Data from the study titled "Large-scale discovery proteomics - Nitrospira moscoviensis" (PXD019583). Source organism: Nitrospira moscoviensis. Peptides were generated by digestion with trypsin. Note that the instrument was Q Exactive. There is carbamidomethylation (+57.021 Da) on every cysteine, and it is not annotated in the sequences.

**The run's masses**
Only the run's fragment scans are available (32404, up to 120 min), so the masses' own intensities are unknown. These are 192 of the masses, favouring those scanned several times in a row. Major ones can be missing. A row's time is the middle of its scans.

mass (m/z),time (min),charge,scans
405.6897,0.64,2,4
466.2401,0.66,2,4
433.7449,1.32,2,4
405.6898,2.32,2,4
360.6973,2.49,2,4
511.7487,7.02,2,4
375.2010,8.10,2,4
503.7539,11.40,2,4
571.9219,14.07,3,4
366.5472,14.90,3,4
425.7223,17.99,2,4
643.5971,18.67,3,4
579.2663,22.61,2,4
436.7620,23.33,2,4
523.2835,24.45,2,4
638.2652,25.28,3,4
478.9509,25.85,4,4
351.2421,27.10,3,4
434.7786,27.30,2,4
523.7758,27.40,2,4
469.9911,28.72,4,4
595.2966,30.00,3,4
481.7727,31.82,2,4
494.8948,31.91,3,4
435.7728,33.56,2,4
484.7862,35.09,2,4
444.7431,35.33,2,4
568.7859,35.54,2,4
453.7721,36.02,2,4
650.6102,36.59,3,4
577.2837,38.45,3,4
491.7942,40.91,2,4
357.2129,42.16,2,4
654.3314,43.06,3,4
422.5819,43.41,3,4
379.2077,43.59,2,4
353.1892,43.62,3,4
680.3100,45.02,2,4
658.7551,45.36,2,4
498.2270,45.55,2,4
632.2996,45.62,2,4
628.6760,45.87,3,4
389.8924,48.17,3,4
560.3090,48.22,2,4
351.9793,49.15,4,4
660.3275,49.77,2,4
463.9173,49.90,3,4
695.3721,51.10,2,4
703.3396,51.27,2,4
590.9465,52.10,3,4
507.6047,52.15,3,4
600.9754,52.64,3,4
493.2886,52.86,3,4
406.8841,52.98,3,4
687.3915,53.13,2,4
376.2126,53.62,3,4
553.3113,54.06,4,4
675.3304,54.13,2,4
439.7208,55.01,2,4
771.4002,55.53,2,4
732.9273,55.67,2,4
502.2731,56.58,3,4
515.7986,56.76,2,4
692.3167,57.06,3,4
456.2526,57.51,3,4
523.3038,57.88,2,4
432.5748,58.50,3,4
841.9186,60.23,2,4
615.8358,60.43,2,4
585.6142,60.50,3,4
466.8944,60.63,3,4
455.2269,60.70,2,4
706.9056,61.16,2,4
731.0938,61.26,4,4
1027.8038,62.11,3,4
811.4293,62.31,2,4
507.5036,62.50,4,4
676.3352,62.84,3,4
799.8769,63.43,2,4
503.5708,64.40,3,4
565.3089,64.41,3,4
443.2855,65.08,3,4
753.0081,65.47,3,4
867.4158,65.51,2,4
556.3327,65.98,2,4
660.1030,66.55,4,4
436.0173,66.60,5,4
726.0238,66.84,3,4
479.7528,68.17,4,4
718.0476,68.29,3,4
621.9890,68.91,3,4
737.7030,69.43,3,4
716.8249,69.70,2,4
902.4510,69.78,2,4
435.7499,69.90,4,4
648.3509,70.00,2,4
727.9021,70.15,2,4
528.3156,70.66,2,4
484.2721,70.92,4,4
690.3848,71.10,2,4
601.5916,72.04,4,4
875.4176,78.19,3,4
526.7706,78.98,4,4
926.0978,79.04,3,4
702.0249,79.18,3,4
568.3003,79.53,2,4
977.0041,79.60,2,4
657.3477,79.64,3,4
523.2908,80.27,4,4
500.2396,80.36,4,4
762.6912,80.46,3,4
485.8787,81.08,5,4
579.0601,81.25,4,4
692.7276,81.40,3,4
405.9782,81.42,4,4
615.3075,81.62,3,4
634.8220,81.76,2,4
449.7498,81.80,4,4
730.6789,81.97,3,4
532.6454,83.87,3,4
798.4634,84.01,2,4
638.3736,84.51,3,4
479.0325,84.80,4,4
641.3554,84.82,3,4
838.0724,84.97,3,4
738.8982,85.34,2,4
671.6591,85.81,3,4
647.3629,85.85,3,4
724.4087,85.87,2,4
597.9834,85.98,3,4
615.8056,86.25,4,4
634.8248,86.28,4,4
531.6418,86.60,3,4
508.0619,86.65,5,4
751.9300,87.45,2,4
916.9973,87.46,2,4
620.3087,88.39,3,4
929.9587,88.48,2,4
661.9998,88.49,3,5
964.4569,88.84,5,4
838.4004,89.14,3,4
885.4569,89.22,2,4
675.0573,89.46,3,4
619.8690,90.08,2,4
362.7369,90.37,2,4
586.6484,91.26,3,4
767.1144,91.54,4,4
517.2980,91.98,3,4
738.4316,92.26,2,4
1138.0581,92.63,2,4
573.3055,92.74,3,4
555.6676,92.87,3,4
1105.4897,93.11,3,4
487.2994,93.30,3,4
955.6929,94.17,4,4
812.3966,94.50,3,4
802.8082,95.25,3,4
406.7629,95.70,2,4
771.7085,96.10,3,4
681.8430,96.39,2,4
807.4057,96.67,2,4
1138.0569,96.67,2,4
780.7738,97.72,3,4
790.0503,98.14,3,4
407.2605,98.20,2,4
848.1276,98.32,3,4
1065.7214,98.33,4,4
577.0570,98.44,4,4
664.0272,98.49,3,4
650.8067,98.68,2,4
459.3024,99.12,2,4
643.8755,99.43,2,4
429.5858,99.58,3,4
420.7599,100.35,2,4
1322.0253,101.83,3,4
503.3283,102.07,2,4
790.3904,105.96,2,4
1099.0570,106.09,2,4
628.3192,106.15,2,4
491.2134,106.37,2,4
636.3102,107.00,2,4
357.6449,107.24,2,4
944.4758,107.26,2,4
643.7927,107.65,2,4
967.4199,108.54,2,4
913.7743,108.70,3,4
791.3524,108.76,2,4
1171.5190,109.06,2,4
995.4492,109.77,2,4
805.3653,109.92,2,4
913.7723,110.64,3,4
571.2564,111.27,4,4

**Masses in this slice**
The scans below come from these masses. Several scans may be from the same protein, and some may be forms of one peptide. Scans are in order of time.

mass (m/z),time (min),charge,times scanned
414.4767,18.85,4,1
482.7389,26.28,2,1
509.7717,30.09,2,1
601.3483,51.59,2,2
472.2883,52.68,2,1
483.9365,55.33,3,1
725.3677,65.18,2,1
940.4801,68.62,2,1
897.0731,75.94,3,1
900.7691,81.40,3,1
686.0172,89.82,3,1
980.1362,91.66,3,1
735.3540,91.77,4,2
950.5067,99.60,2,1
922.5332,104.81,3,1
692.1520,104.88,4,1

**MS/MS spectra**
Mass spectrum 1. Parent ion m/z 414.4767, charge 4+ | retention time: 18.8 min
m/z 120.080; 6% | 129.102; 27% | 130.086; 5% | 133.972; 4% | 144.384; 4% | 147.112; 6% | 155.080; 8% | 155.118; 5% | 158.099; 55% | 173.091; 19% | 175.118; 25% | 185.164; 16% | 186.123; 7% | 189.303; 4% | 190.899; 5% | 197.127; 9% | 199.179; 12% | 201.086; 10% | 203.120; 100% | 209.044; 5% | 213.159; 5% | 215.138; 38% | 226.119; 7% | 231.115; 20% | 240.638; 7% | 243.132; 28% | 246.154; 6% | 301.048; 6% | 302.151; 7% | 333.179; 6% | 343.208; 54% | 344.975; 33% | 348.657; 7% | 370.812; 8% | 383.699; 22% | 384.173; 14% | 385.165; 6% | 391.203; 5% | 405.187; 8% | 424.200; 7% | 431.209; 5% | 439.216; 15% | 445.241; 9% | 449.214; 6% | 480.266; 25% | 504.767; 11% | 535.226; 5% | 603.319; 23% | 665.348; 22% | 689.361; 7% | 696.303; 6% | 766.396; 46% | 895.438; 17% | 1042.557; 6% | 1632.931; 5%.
Top candidate: AELNGKPQKPFGPSGK (confidence 90%)
Protein: Cytoskeleton protein RodZ-like C-terminal domain-containing protein (NITMOv2_3687, A0A0K2GGV8)
Peaks accounted for:
imm(F)	120.080
y1-H2O	129.102
y1-NH3	130.086
y1	147.112
a2	173.091
y2-H2O	186.123
b2	201.086
y5	445.241
y7	689.361
y10	1042.557
Further peaks fit a co-eluting peptide: MVLETGQHPAR [z=3] - y1 175.118, b2 231.115, y2 246.154, y3 343.208, y4 480.266, y6 665.348, y7 766.396, y8 895.438

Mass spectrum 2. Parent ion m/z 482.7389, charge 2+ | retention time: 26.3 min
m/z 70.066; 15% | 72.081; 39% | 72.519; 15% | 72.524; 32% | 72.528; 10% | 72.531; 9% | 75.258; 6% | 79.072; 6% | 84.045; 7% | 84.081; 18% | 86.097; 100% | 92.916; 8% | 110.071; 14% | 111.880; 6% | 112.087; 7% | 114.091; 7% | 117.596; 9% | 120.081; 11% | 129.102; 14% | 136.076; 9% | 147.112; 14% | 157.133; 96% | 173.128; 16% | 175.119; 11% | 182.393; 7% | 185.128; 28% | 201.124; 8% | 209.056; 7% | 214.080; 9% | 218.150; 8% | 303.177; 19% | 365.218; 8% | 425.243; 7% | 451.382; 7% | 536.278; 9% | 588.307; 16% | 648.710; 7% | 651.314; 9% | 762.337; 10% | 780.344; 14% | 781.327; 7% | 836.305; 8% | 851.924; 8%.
Top candidate: ALEDGNFAK (confidence 99%)
Protein: Cytoskeleton protein RodZ-like C-terminal domain-containing protein (NITMOv2_3687, A0A0K2GGV8)
Peaks accounted for:
imm(E-H2O)	84.045
imm(K-NH3)	84.081
imm(L/I)	86.097
imm(F)	120.081
y1-H2O	129.102
y1	147.112
a2	157.133
b2	185.128
y2-NH3	201.124
y2	218.150
y3	365.218
y5	536.278
y6	651.314
y7-H2O	762.337
y7	780.344

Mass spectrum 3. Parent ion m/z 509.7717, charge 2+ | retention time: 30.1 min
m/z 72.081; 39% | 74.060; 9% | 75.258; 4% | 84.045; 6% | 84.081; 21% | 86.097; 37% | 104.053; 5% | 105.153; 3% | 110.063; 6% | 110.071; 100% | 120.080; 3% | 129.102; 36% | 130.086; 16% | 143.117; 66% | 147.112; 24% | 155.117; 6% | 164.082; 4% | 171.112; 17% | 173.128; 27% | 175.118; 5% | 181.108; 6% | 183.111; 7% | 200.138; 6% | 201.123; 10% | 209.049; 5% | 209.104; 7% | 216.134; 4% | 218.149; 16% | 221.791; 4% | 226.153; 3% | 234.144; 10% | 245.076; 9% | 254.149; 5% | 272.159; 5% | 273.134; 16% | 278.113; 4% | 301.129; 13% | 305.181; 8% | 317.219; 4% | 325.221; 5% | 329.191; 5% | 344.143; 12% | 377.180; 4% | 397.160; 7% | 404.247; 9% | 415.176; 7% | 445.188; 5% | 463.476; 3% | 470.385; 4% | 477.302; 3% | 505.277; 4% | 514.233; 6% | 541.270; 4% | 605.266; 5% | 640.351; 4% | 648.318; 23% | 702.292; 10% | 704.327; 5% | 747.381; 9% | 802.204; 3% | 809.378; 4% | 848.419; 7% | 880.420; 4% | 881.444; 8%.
Top candidate: GLTVDEVASK (confidence 99%)
Protein: Cytoskeleton protein RodZ-like C-terminal domain-containing protein (NITMOv2_3687, A0A0K2GGV8)
Peaks accounted for:
imm(V)	72.081
imm(T)	74.060
imm(E-H2O)	84.045
imm(K-NH3)	84.081
imm(L/I)	86.097
y1-H2O	129.102
y1-NH3	130.086
a2	143.117
y1	147.112
b2	171.112
y2-H2O	216.134
y2	234.144
b3-H2O	254.149
b3	272.159
y3	305.181
int(VDE)	344.143
y4	404.247
int(TVDE)	445.188
y6	648.318
y7	747.381
y8	848.419

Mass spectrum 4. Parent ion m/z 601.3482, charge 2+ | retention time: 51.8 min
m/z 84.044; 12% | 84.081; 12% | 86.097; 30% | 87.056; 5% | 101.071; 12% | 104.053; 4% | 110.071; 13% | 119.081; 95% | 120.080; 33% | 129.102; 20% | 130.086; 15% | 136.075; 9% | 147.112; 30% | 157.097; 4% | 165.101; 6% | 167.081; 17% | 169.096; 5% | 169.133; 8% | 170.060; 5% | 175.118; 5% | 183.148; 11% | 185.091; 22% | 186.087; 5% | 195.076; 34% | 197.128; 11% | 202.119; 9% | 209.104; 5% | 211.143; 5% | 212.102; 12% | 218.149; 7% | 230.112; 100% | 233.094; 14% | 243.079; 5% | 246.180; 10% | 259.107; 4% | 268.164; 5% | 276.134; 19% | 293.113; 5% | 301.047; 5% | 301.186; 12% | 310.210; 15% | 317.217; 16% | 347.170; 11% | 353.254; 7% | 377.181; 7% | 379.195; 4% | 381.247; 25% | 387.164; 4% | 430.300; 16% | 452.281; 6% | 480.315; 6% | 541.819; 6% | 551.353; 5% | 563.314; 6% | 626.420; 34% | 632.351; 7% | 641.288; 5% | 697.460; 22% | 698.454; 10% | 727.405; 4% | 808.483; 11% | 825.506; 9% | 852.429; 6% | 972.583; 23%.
Top candidate: TQFQAPVLAVK (confidence 99%)
Protein: Gamma-glutamyl phosphate reductase (proA, A0A0K2GAX5)
Peaks accounted for:
imm(Q-NH3)	84.044
imm(K-NH3)	84.081
imm(L/I)	86.097
imm(Q)	101.071
imm(F)	120.080
y1-H2O	129.102
y1-NH3	130.086
y1	147.112
int(AP)	169.096
int(PV-CO)	169.133
int(PV)	197.128
a2	202.119
b2-H2O	212.102
b2	230.112
y2	246.180
int(APV)	268.164
int(QF)	276.134
int(PVL)	310.210
y3	317.217
int(FQA)	347.170
b3	377.181
int(APVL)	381.247
y4	430.300
int(PVLAV)	480.315
y6	626.420
y7	697.460
y8-NH3	808.483
y9	972.583

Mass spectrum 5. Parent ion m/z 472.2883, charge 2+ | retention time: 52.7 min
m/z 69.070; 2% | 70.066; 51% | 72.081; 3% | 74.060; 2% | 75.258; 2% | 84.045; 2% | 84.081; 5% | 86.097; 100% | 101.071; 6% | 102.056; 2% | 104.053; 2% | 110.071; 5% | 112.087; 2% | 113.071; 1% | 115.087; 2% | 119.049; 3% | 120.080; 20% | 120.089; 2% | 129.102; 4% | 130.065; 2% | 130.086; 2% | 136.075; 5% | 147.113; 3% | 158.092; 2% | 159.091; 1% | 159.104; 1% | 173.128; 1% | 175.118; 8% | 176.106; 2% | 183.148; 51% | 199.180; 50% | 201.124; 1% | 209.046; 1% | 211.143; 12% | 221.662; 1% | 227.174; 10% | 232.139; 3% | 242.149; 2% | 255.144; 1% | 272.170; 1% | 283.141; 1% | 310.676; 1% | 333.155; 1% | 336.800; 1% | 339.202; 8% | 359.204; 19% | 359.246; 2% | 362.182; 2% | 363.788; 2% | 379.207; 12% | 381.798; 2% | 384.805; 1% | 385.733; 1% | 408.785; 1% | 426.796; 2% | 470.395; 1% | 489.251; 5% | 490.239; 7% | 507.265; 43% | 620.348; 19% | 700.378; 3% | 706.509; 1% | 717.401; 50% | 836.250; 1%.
Top candidate: IIPIQFGR (confidence 99%)
Protein: Serine aminopeptidase S33 domain-containing protein (NITMOv2_4550, A0A0K2GJ96)
Peaks accounted for:
imm(P)	70.066
imm(Q-NH3)	84.045
imm(L/I)	86.097
imm(Q)	101.071
imm(R-NH3)	112.087
imm(F)	120.080
y1-NH3	158.092
y1	175.118
int(IP-CO)	183.148
a2	199.180
int(IP)	211.143
b2	227.174
y2	232.139
int(IQ)	242.149
y5(2+)	310.676
int(QFG)	333.155
int(PIQ)	339.202
y6(2+)	359.204
y3-NH3	362.182
y3	379.207
y4-H2O	489.251
y4-NH3	490.239
y4	507.265
y5	620.348
y6-NH3	700.378
y6	717.401

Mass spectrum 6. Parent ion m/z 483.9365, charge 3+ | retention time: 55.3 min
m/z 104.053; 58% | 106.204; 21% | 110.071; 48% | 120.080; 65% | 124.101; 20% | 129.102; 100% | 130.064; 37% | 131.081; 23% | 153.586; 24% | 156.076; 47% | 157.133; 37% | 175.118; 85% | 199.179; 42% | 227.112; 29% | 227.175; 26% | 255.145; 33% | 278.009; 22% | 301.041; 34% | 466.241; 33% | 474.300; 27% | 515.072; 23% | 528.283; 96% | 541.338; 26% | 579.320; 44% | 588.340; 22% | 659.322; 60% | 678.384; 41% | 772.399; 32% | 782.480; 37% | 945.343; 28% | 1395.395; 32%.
Top candidate: SAHGILVLMGQAPR (confidence 90%)
Protein: PilZ domain-containing protein (NITMOv2_4104, A0A0K2GHT0)
Peaks accounted for:
imm(M)	104.053
imm(H)	110.071
a2	131.081
y1	175.118
int(IL-CO)	199.179
int(IL)	227.175
y2-NH3	255.145
b5	466.241
y5	528.283
b6	579.320
y6	659.322
b7	678.384
y7	772.399

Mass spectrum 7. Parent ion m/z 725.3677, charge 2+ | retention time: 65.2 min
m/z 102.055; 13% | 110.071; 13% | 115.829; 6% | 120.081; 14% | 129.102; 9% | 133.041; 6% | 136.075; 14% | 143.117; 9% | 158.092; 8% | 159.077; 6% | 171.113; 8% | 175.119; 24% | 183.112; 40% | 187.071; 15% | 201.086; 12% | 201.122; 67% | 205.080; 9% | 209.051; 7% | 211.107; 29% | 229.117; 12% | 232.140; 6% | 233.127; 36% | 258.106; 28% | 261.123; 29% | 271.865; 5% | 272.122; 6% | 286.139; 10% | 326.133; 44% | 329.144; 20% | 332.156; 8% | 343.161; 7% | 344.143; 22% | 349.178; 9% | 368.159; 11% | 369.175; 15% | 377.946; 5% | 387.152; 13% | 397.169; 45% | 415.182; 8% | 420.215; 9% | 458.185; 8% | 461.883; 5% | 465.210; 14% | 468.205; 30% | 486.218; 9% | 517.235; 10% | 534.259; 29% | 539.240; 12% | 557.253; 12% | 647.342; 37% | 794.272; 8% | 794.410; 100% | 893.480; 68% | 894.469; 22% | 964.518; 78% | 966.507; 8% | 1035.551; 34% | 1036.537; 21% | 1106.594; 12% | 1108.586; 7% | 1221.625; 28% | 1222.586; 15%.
Top candidate: EVDAAAVFINASSR (confidence 99%)
Protein: Gamma-glutamyl phosphate reductase (proA, A0A0K2GAX5)
Peaks accounted for:
a1	102.055
imm(F)	120.081
int(AV-CO)	143.117
y1-NH3	158.092
int(AS)	159.077
int(AV)	171.113
y1	175.119
int(DA)	187.071
a2	201.122
b2-H2O	211.107
b2	229.117
int(DAA)	258.106
int(VDA)	286.139
b3-H2O	326.133
int(DAAA)	329.144
y3-NH3	332.156
b3	344.143
y3	349.178
b4-H2O	397.169
b4	415.182
y4	420.215
b5-H2O	468.205
b5	486.218
y5-NH3	517.235
y5	534.259
b6-H2O	539.240
b6	557.253
y6	647.342
y7	794.410
y8	893.480
y9	964.518
y10	1035.551
y11	1106.594
y12	1221.625

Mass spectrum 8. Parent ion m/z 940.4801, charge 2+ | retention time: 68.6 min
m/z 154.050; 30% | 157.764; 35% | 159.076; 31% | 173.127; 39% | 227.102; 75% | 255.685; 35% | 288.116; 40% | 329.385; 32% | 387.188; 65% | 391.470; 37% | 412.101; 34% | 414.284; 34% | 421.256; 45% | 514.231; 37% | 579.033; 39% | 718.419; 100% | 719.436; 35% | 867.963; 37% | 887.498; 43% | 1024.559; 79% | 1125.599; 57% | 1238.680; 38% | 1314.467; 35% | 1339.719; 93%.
Top candidate: GAPEWTLTHQAIEASLR (confidence 90%)
Protein: Gamma-glutamyl phosphate reductase (proA, A0A0K2GAX5)
Peaks accounted for:
int(PEWT)	514.231
y8	887.498
y9	1024.559
y10	1125.599
y11	1238.680
y12	1339.719

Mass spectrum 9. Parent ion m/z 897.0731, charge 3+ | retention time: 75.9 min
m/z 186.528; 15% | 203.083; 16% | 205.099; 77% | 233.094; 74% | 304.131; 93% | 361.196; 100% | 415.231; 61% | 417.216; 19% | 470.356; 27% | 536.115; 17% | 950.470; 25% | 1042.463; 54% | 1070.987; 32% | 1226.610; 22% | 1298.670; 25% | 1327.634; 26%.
Top candidate: TMALMGQMAMTGHTAITAAGEHDWR at M+1 (confidence 90%)
Protein: Gamma-glutamyl phosphate reductase (proA, A0A0K2GAX5)
Peaks accounted for:
int(MA)	203.083
a2	205.099
b2	233.094
b3	304.131
y2	361.196
b4	417.216
y9	1042.463
y20(2+)	1070.987
y12	1327.634

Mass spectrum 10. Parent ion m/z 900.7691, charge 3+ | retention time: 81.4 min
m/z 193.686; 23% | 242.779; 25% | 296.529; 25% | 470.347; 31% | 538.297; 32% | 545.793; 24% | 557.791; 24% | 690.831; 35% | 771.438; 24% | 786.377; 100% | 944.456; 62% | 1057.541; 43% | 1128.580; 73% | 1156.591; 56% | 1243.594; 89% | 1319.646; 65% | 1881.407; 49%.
Top candidate: SQSLRPTESGLYHDALGAYDYVTR at M+1 (confidence 90%)
Protein: Serine aminopeptidase S33 domain-containing protein (NITMOv2_4550, A0A0K2GJ96)
Peaks accounted for:
y4	538.297
y12(2+)	690.831
b14(2+)	786.377
y8	944.456
y9	1057.541
y10	1128.580
b11	1156.591
y11	1243.594
b12	1319.646

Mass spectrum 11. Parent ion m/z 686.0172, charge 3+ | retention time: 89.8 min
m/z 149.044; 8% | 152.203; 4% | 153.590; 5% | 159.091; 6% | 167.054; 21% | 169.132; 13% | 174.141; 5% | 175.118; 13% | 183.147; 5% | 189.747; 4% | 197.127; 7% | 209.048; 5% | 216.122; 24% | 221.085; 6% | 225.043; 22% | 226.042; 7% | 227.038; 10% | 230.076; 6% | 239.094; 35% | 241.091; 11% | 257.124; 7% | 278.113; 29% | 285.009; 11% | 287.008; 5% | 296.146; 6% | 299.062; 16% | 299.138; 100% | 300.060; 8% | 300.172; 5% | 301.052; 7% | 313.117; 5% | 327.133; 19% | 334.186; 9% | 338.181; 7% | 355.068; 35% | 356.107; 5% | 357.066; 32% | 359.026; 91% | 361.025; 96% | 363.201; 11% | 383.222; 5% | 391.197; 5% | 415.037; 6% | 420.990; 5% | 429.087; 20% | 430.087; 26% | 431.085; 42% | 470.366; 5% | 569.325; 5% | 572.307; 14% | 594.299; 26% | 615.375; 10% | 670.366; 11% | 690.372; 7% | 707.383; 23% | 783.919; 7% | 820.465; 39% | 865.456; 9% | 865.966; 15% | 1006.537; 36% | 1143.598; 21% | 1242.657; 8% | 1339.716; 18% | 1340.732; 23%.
Top candidate: YYYGGLPVHWLLGAQYR (confidence 99%)
Protein: Serine aminopeptidase S33 domain-containing protein (NITMOv2_4550, A0A0K2GJ96)
Peaks accounted for:
imm(W)	159.091
y1	175.118
int(GAQ)	257.124
int(YGG)	278.113
a2	299.138
b2	327.133
int(PVH)	334.186
y2	338.181
int(YGGL)	391.197
y9(2+)	572.307
y5	594.299
y11(2+)	670.366
y6	707.383
y14(2+)	783.919
y7	820.465
y15(2+)	865.456
y8	1006.537
y9	1143.598
y10	1242.657
y11	1339.716

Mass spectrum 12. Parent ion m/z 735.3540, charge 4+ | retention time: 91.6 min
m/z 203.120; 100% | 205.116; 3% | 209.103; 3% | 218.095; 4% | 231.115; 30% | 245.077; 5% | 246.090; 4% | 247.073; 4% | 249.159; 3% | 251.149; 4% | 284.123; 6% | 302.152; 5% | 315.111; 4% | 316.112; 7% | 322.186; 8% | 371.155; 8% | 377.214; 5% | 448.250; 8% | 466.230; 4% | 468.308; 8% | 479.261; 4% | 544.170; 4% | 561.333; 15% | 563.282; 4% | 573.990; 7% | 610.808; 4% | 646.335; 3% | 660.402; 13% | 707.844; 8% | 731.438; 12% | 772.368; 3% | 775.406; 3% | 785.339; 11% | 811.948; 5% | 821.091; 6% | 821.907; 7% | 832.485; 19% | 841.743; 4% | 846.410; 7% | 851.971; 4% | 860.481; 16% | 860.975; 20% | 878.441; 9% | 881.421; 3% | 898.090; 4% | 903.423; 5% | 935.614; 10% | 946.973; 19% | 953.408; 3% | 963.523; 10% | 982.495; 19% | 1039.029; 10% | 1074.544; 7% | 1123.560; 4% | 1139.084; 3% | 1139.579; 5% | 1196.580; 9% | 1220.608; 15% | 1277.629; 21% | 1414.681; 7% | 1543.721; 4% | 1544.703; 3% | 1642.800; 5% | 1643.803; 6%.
Top candidate: MVANMDEALAHIVEHGPCMTAVIATTR (confidence 99%)
Protein: Gamma-glutamyl phosphate reductase (proA, A0A0K2GAX5)
Peaks accounted for:
a2	203.120
int(AH)	209.103
int(NM-CO)	218.095
b2	231.115
int(DE)	245.077
int(NM)	246.090
int(MD)	247.073
int(HI)	251.149
b3	302.152
int(GPC)	315.111
int(DEA)	316.112
y6-NH3(2+)	322.186
y3	377.214
y4	448.250
int(HIVE)	479.261
y5	561.333
y11(2+)	610.808
y6	660.402
y13(2+)	707.844
y7	731.438
y14(2+)	772.368
y15(2+)	821.907
y8	832.485
y23(3+)	841.743
y16(2+)	878.441
y25(3+)	903.423
y17(2+)	946.973
y9	963.523
y18(2+)	982.495
y19(2+)	1039.029
y20(2+)	1074.544
y10	1123.560
y21(2+)	1139.084
y21(2+) 13C	1139.579
y22(2+)	1196.580
y11	1220.608
y12	1277.629
y13	1414.681
y14	1543.721
y15	1642.800
y15 13C	1643.803

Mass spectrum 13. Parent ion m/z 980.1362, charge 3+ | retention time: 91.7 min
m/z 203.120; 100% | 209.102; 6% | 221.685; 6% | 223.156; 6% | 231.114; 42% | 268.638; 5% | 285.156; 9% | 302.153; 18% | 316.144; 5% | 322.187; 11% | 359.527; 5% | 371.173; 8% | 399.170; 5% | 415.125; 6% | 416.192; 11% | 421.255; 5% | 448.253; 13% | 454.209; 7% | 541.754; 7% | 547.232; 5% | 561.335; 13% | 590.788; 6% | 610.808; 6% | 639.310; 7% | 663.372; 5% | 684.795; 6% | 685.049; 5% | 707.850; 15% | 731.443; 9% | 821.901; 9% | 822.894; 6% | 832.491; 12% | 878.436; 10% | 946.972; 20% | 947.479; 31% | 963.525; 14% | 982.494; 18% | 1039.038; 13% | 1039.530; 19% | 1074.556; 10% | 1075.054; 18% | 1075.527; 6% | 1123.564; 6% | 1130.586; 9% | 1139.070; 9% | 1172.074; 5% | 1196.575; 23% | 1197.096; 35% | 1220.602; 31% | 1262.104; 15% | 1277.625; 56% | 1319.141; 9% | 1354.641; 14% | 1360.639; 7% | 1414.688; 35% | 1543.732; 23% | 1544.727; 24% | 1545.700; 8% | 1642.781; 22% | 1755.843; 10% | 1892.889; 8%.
Same neutral mass as scan 12, at another charge and at about the same time. The peaks in common include that scan's y15(2+), y16(2+), y17(2+), y18(2+), y19(2+), y20(2+), y21(2+) and y22(2+).
Top candidate: MVANMDEALAHIVEHGPCMTAVIATTR (confidence 99%)
Protein: Gamma-glutamyl phosphate reductase (proA, A0A0K2GAX5)
Peaks accounted for:
a2	203.120
int(AH)	209.102
b2	231.114
int(VAN)	285.156
b3	302.153
y6-NH3(2+)	322.187
b4-NH3	399.170
b4	416.192
int(AHIV)	421.255
y4	448.253
b5	547.232
y5	561.335
y11(2+)	610.808
y12(2+)	639.310
y13(2+)	707.850
y7	731.443
y15(2+)	821.901
b15-NH3(2+)	822.894
y8	832.491
y16(2+)	878.436
y17(2+)	946.972
y17(2+) 13C	947.479
y9	963.525
y18(2+)	982.494
y19(2+)	1039.038
y20(2+)	1074.556
y20(2+) 13C	1075.054
y10	1123.564
y21(2+)	1139.070
y22(2+)	1196.575
y11	1220.602
y23(2+)	1262.104
y12	1277.625
y24(2+)	1319.141
y25(2+)	1354.641
y13	1414.688
y14	1543.732
y14 13C	1544.727
y15	1642.781

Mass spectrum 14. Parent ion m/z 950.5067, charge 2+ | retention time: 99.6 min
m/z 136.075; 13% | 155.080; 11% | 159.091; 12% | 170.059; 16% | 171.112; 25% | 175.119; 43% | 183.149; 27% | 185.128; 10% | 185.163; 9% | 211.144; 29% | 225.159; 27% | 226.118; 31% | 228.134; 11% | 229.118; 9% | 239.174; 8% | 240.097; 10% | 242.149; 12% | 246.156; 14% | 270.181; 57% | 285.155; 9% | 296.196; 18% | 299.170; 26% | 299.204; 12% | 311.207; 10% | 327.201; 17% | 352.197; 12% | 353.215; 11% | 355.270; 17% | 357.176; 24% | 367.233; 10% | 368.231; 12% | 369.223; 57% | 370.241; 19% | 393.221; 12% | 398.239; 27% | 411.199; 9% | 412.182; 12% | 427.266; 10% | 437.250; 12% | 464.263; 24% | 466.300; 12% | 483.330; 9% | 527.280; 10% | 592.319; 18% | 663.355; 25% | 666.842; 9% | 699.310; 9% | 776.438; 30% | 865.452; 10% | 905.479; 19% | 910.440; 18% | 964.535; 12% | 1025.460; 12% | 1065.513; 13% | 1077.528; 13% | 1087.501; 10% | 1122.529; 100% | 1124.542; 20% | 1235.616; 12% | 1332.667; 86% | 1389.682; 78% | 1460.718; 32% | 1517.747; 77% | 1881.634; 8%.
Top candidate: LGVIGAGPIGCELAQAFAR (confidence 99%)
Protein: Putative Mercuric reductase (NITMOv2_1011, A0A0K2G917)
Peaks accounted for:
int(GP)	155.080
b2	171.112
y1	175.119
int(PI-CO)	183.149
int(LA)	185.128
int(PI)	211.144
int(AGP)	226.118
int(IGA)	242.149
y2	246.156
b3	270.181
int(IGAG)	299.170
int(GVIG)	327.201
y3	393.221
y4	464.263
y5	592.319
y6	663.355
y12(2+)	666.842
y7	776.438
y17(2+)	865.452
y8	905.479
y9	1065.513
y10	1122.529
y11	1235.616
y12	1332.667
y13	1389.682
y14	1460.718
y15	1517.747

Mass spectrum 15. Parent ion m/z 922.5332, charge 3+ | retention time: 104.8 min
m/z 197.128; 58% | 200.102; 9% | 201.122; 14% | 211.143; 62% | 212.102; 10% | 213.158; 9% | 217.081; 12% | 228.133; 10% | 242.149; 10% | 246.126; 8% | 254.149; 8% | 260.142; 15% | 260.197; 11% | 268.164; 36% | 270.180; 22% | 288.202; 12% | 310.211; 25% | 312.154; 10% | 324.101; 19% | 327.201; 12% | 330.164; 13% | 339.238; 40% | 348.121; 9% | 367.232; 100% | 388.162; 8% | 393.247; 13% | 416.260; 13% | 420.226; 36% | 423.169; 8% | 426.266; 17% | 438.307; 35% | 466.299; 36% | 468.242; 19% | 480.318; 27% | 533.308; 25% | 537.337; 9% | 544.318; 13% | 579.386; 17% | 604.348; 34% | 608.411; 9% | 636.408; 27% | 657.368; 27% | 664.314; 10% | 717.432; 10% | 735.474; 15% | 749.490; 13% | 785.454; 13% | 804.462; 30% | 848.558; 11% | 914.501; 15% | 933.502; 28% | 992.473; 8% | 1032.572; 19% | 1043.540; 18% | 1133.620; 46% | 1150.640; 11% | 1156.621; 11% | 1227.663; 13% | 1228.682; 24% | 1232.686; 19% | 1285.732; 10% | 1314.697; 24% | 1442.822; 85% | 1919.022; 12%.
Top candidate: VPIGVIGVISEMKPLVTVESIALCLK (confidence 99%)
Protein: Gamma-glutamyl phosphate reductase (proA, A0A0K2GAX5)
Peaks accounted for:
b2	197.128
int(IS)	201.122
int(PI)	211.143
int(VI)	213.158
int(SE)	217.081
int(MK)	260.142
y2	260.197
int(PIG)	268.164
int(IGV)	270.180
b3	310.211
int(ISE-H2O)	312.154
int(GVIG)	327.201
int(ISE)	330.164
a4	339.238
int(SEM)	348.121
b4	367.232
y3	420.226
a5	438.307
b5	466.299
int(PIGVI)	480.318
y4	533.308
int(PIGVIG)	537.337
b6	579.386
y5	604.348
a7	608.411
b7	636.408
y6	717.432
b8	735.474
y7	804.462
b9	848.558
y8	933.502
y9	1032.572
y10	1133.620
y21(2+)	1150.640
y23(2+)	1228.682
y11	1232.686
y13	1442.822

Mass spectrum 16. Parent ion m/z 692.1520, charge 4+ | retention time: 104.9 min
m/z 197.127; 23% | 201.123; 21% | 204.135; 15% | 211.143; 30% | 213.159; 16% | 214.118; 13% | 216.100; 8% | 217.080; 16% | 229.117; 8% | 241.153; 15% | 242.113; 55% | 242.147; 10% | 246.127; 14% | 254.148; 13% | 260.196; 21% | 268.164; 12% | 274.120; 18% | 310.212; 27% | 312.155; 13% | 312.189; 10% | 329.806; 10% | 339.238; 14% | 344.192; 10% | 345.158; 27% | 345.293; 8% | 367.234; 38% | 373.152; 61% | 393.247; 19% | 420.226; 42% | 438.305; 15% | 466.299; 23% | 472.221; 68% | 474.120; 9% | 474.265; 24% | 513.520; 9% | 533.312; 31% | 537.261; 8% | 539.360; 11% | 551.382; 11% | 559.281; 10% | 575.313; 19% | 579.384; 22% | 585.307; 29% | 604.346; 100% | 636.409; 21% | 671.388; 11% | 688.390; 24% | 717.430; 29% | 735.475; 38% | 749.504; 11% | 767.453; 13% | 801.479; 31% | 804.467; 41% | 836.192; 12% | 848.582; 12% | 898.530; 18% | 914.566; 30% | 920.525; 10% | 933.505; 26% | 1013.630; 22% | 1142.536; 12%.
The same neutral mass as scan 15, at another charge and at about the same time. The peaks in common include that scan's b8, y2, y3, y4, y5, y6, y7 and y8.
Top candidate: VPIGVIGVISEMKPLVTVESIALCLK (confidence 99%)
Protein: Gamma-glutamyl phosphate reductase (proA, A0A0K2GAX5)
Peaks accounted for:
b2	197.127
y2	260.196
int(PIG)	268.164
b3	310.212
a4	339.238
int(ALC)	345.158
b4	367.234
y3	420.226
a5	438.305
b5	466.299
y4	533.312
b6	579.384
y5	604.346
b7	636.409
y6	717.430
b8	735.475
b15(2+)	767.453
y7	804.467
y8	933.505

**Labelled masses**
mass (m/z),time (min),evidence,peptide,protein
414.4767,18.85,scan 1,AELNGKPQKPFGPSGK,Cytoskeleton protein RodZ-like C-terminal domain-containing protein (A0A0K2GGV8)
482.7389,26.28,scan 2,ALEDGNFAK,Cytoskeleton protein RodZ-like C-terminal domain-containing protein (A0A0K2GGV8)
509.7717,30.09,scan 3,GLTVDEVASK,Cytoskeleton protein RodZ-like C-terminal domain-containing protein (A0A0K2GGV8)
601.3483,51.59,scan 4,TQFQAPVLAVK,proA
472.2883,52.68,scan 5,IIPIQFGR,Serine aminopeptidase S33 domain-containing protein (A0A0K2GJ96)
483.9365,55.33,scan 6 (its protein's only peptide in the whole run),SAHGILVLMGQAPR,PilZ domain-containing protein (A0A0K2GHT0) (rests on one peptide)
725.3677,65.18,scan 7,EVDAAAVFINASSR,proA
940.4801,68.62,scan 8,GAPEWTLTHQAIEASLR,proA
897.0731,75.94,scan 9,TMALMGQMAMTGHTAITAAGEHDWR at M+1,proA
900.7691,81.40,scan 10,SQSLRPTESGLYHDALGAYDYVTR at M+1,Serine aminopeptidase S33 domain-containing protein (A0A0K2GJ96)
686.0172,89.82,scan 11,YYYGGLPVHWLLGAQYR,Serine aminopeptidase S33 domain-containing protein (A0A0K2GJ96)
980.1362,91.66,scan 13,MVANMDEALAHIVEHGPCMTAVIATTR,proA
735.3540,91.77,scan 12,MVANMDEALAHIVEHGPCMTAVIATTR,proA
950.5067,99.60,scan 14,LGVIGAGPIGCELAQAFAR,Putative Mercuric reductase (A0A0K2G917)
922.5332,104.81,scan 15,VPIGVIGVISEMKPLVTVESIALCLK,proA
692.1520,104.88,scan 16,VPIGVIGVISEMKPLVTVESIALCLK,proA

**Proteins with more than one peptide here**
- Scans 1, 2 and 3: 3 peptides of Cytoskeleton protein RodZ-like C-terminal domain-containing protein (NITMOv2_3687, A0A0K2GGV8). These scans cover residues 16-25, 35-43 and 281-296 of its 305 residues.
- Scans 4, 7, 8, 9, 12, 13, 15 and 16: 6 peptides of Gamma-glutamyl phosphate reductase (proA, A0A0K2GAX5). These scans cover residues 125-150, 159-175, 306-368 and 378-391 of its 454 residues.
- Scans 5, 10 and 11: 3 peptides of Serine aminopeptidase S33 domain-containing protein (NITMOv2_4550, A0A0K2GJ96). These scans cover residues 93-116, 164-180 and 202-209 of its 254 residues.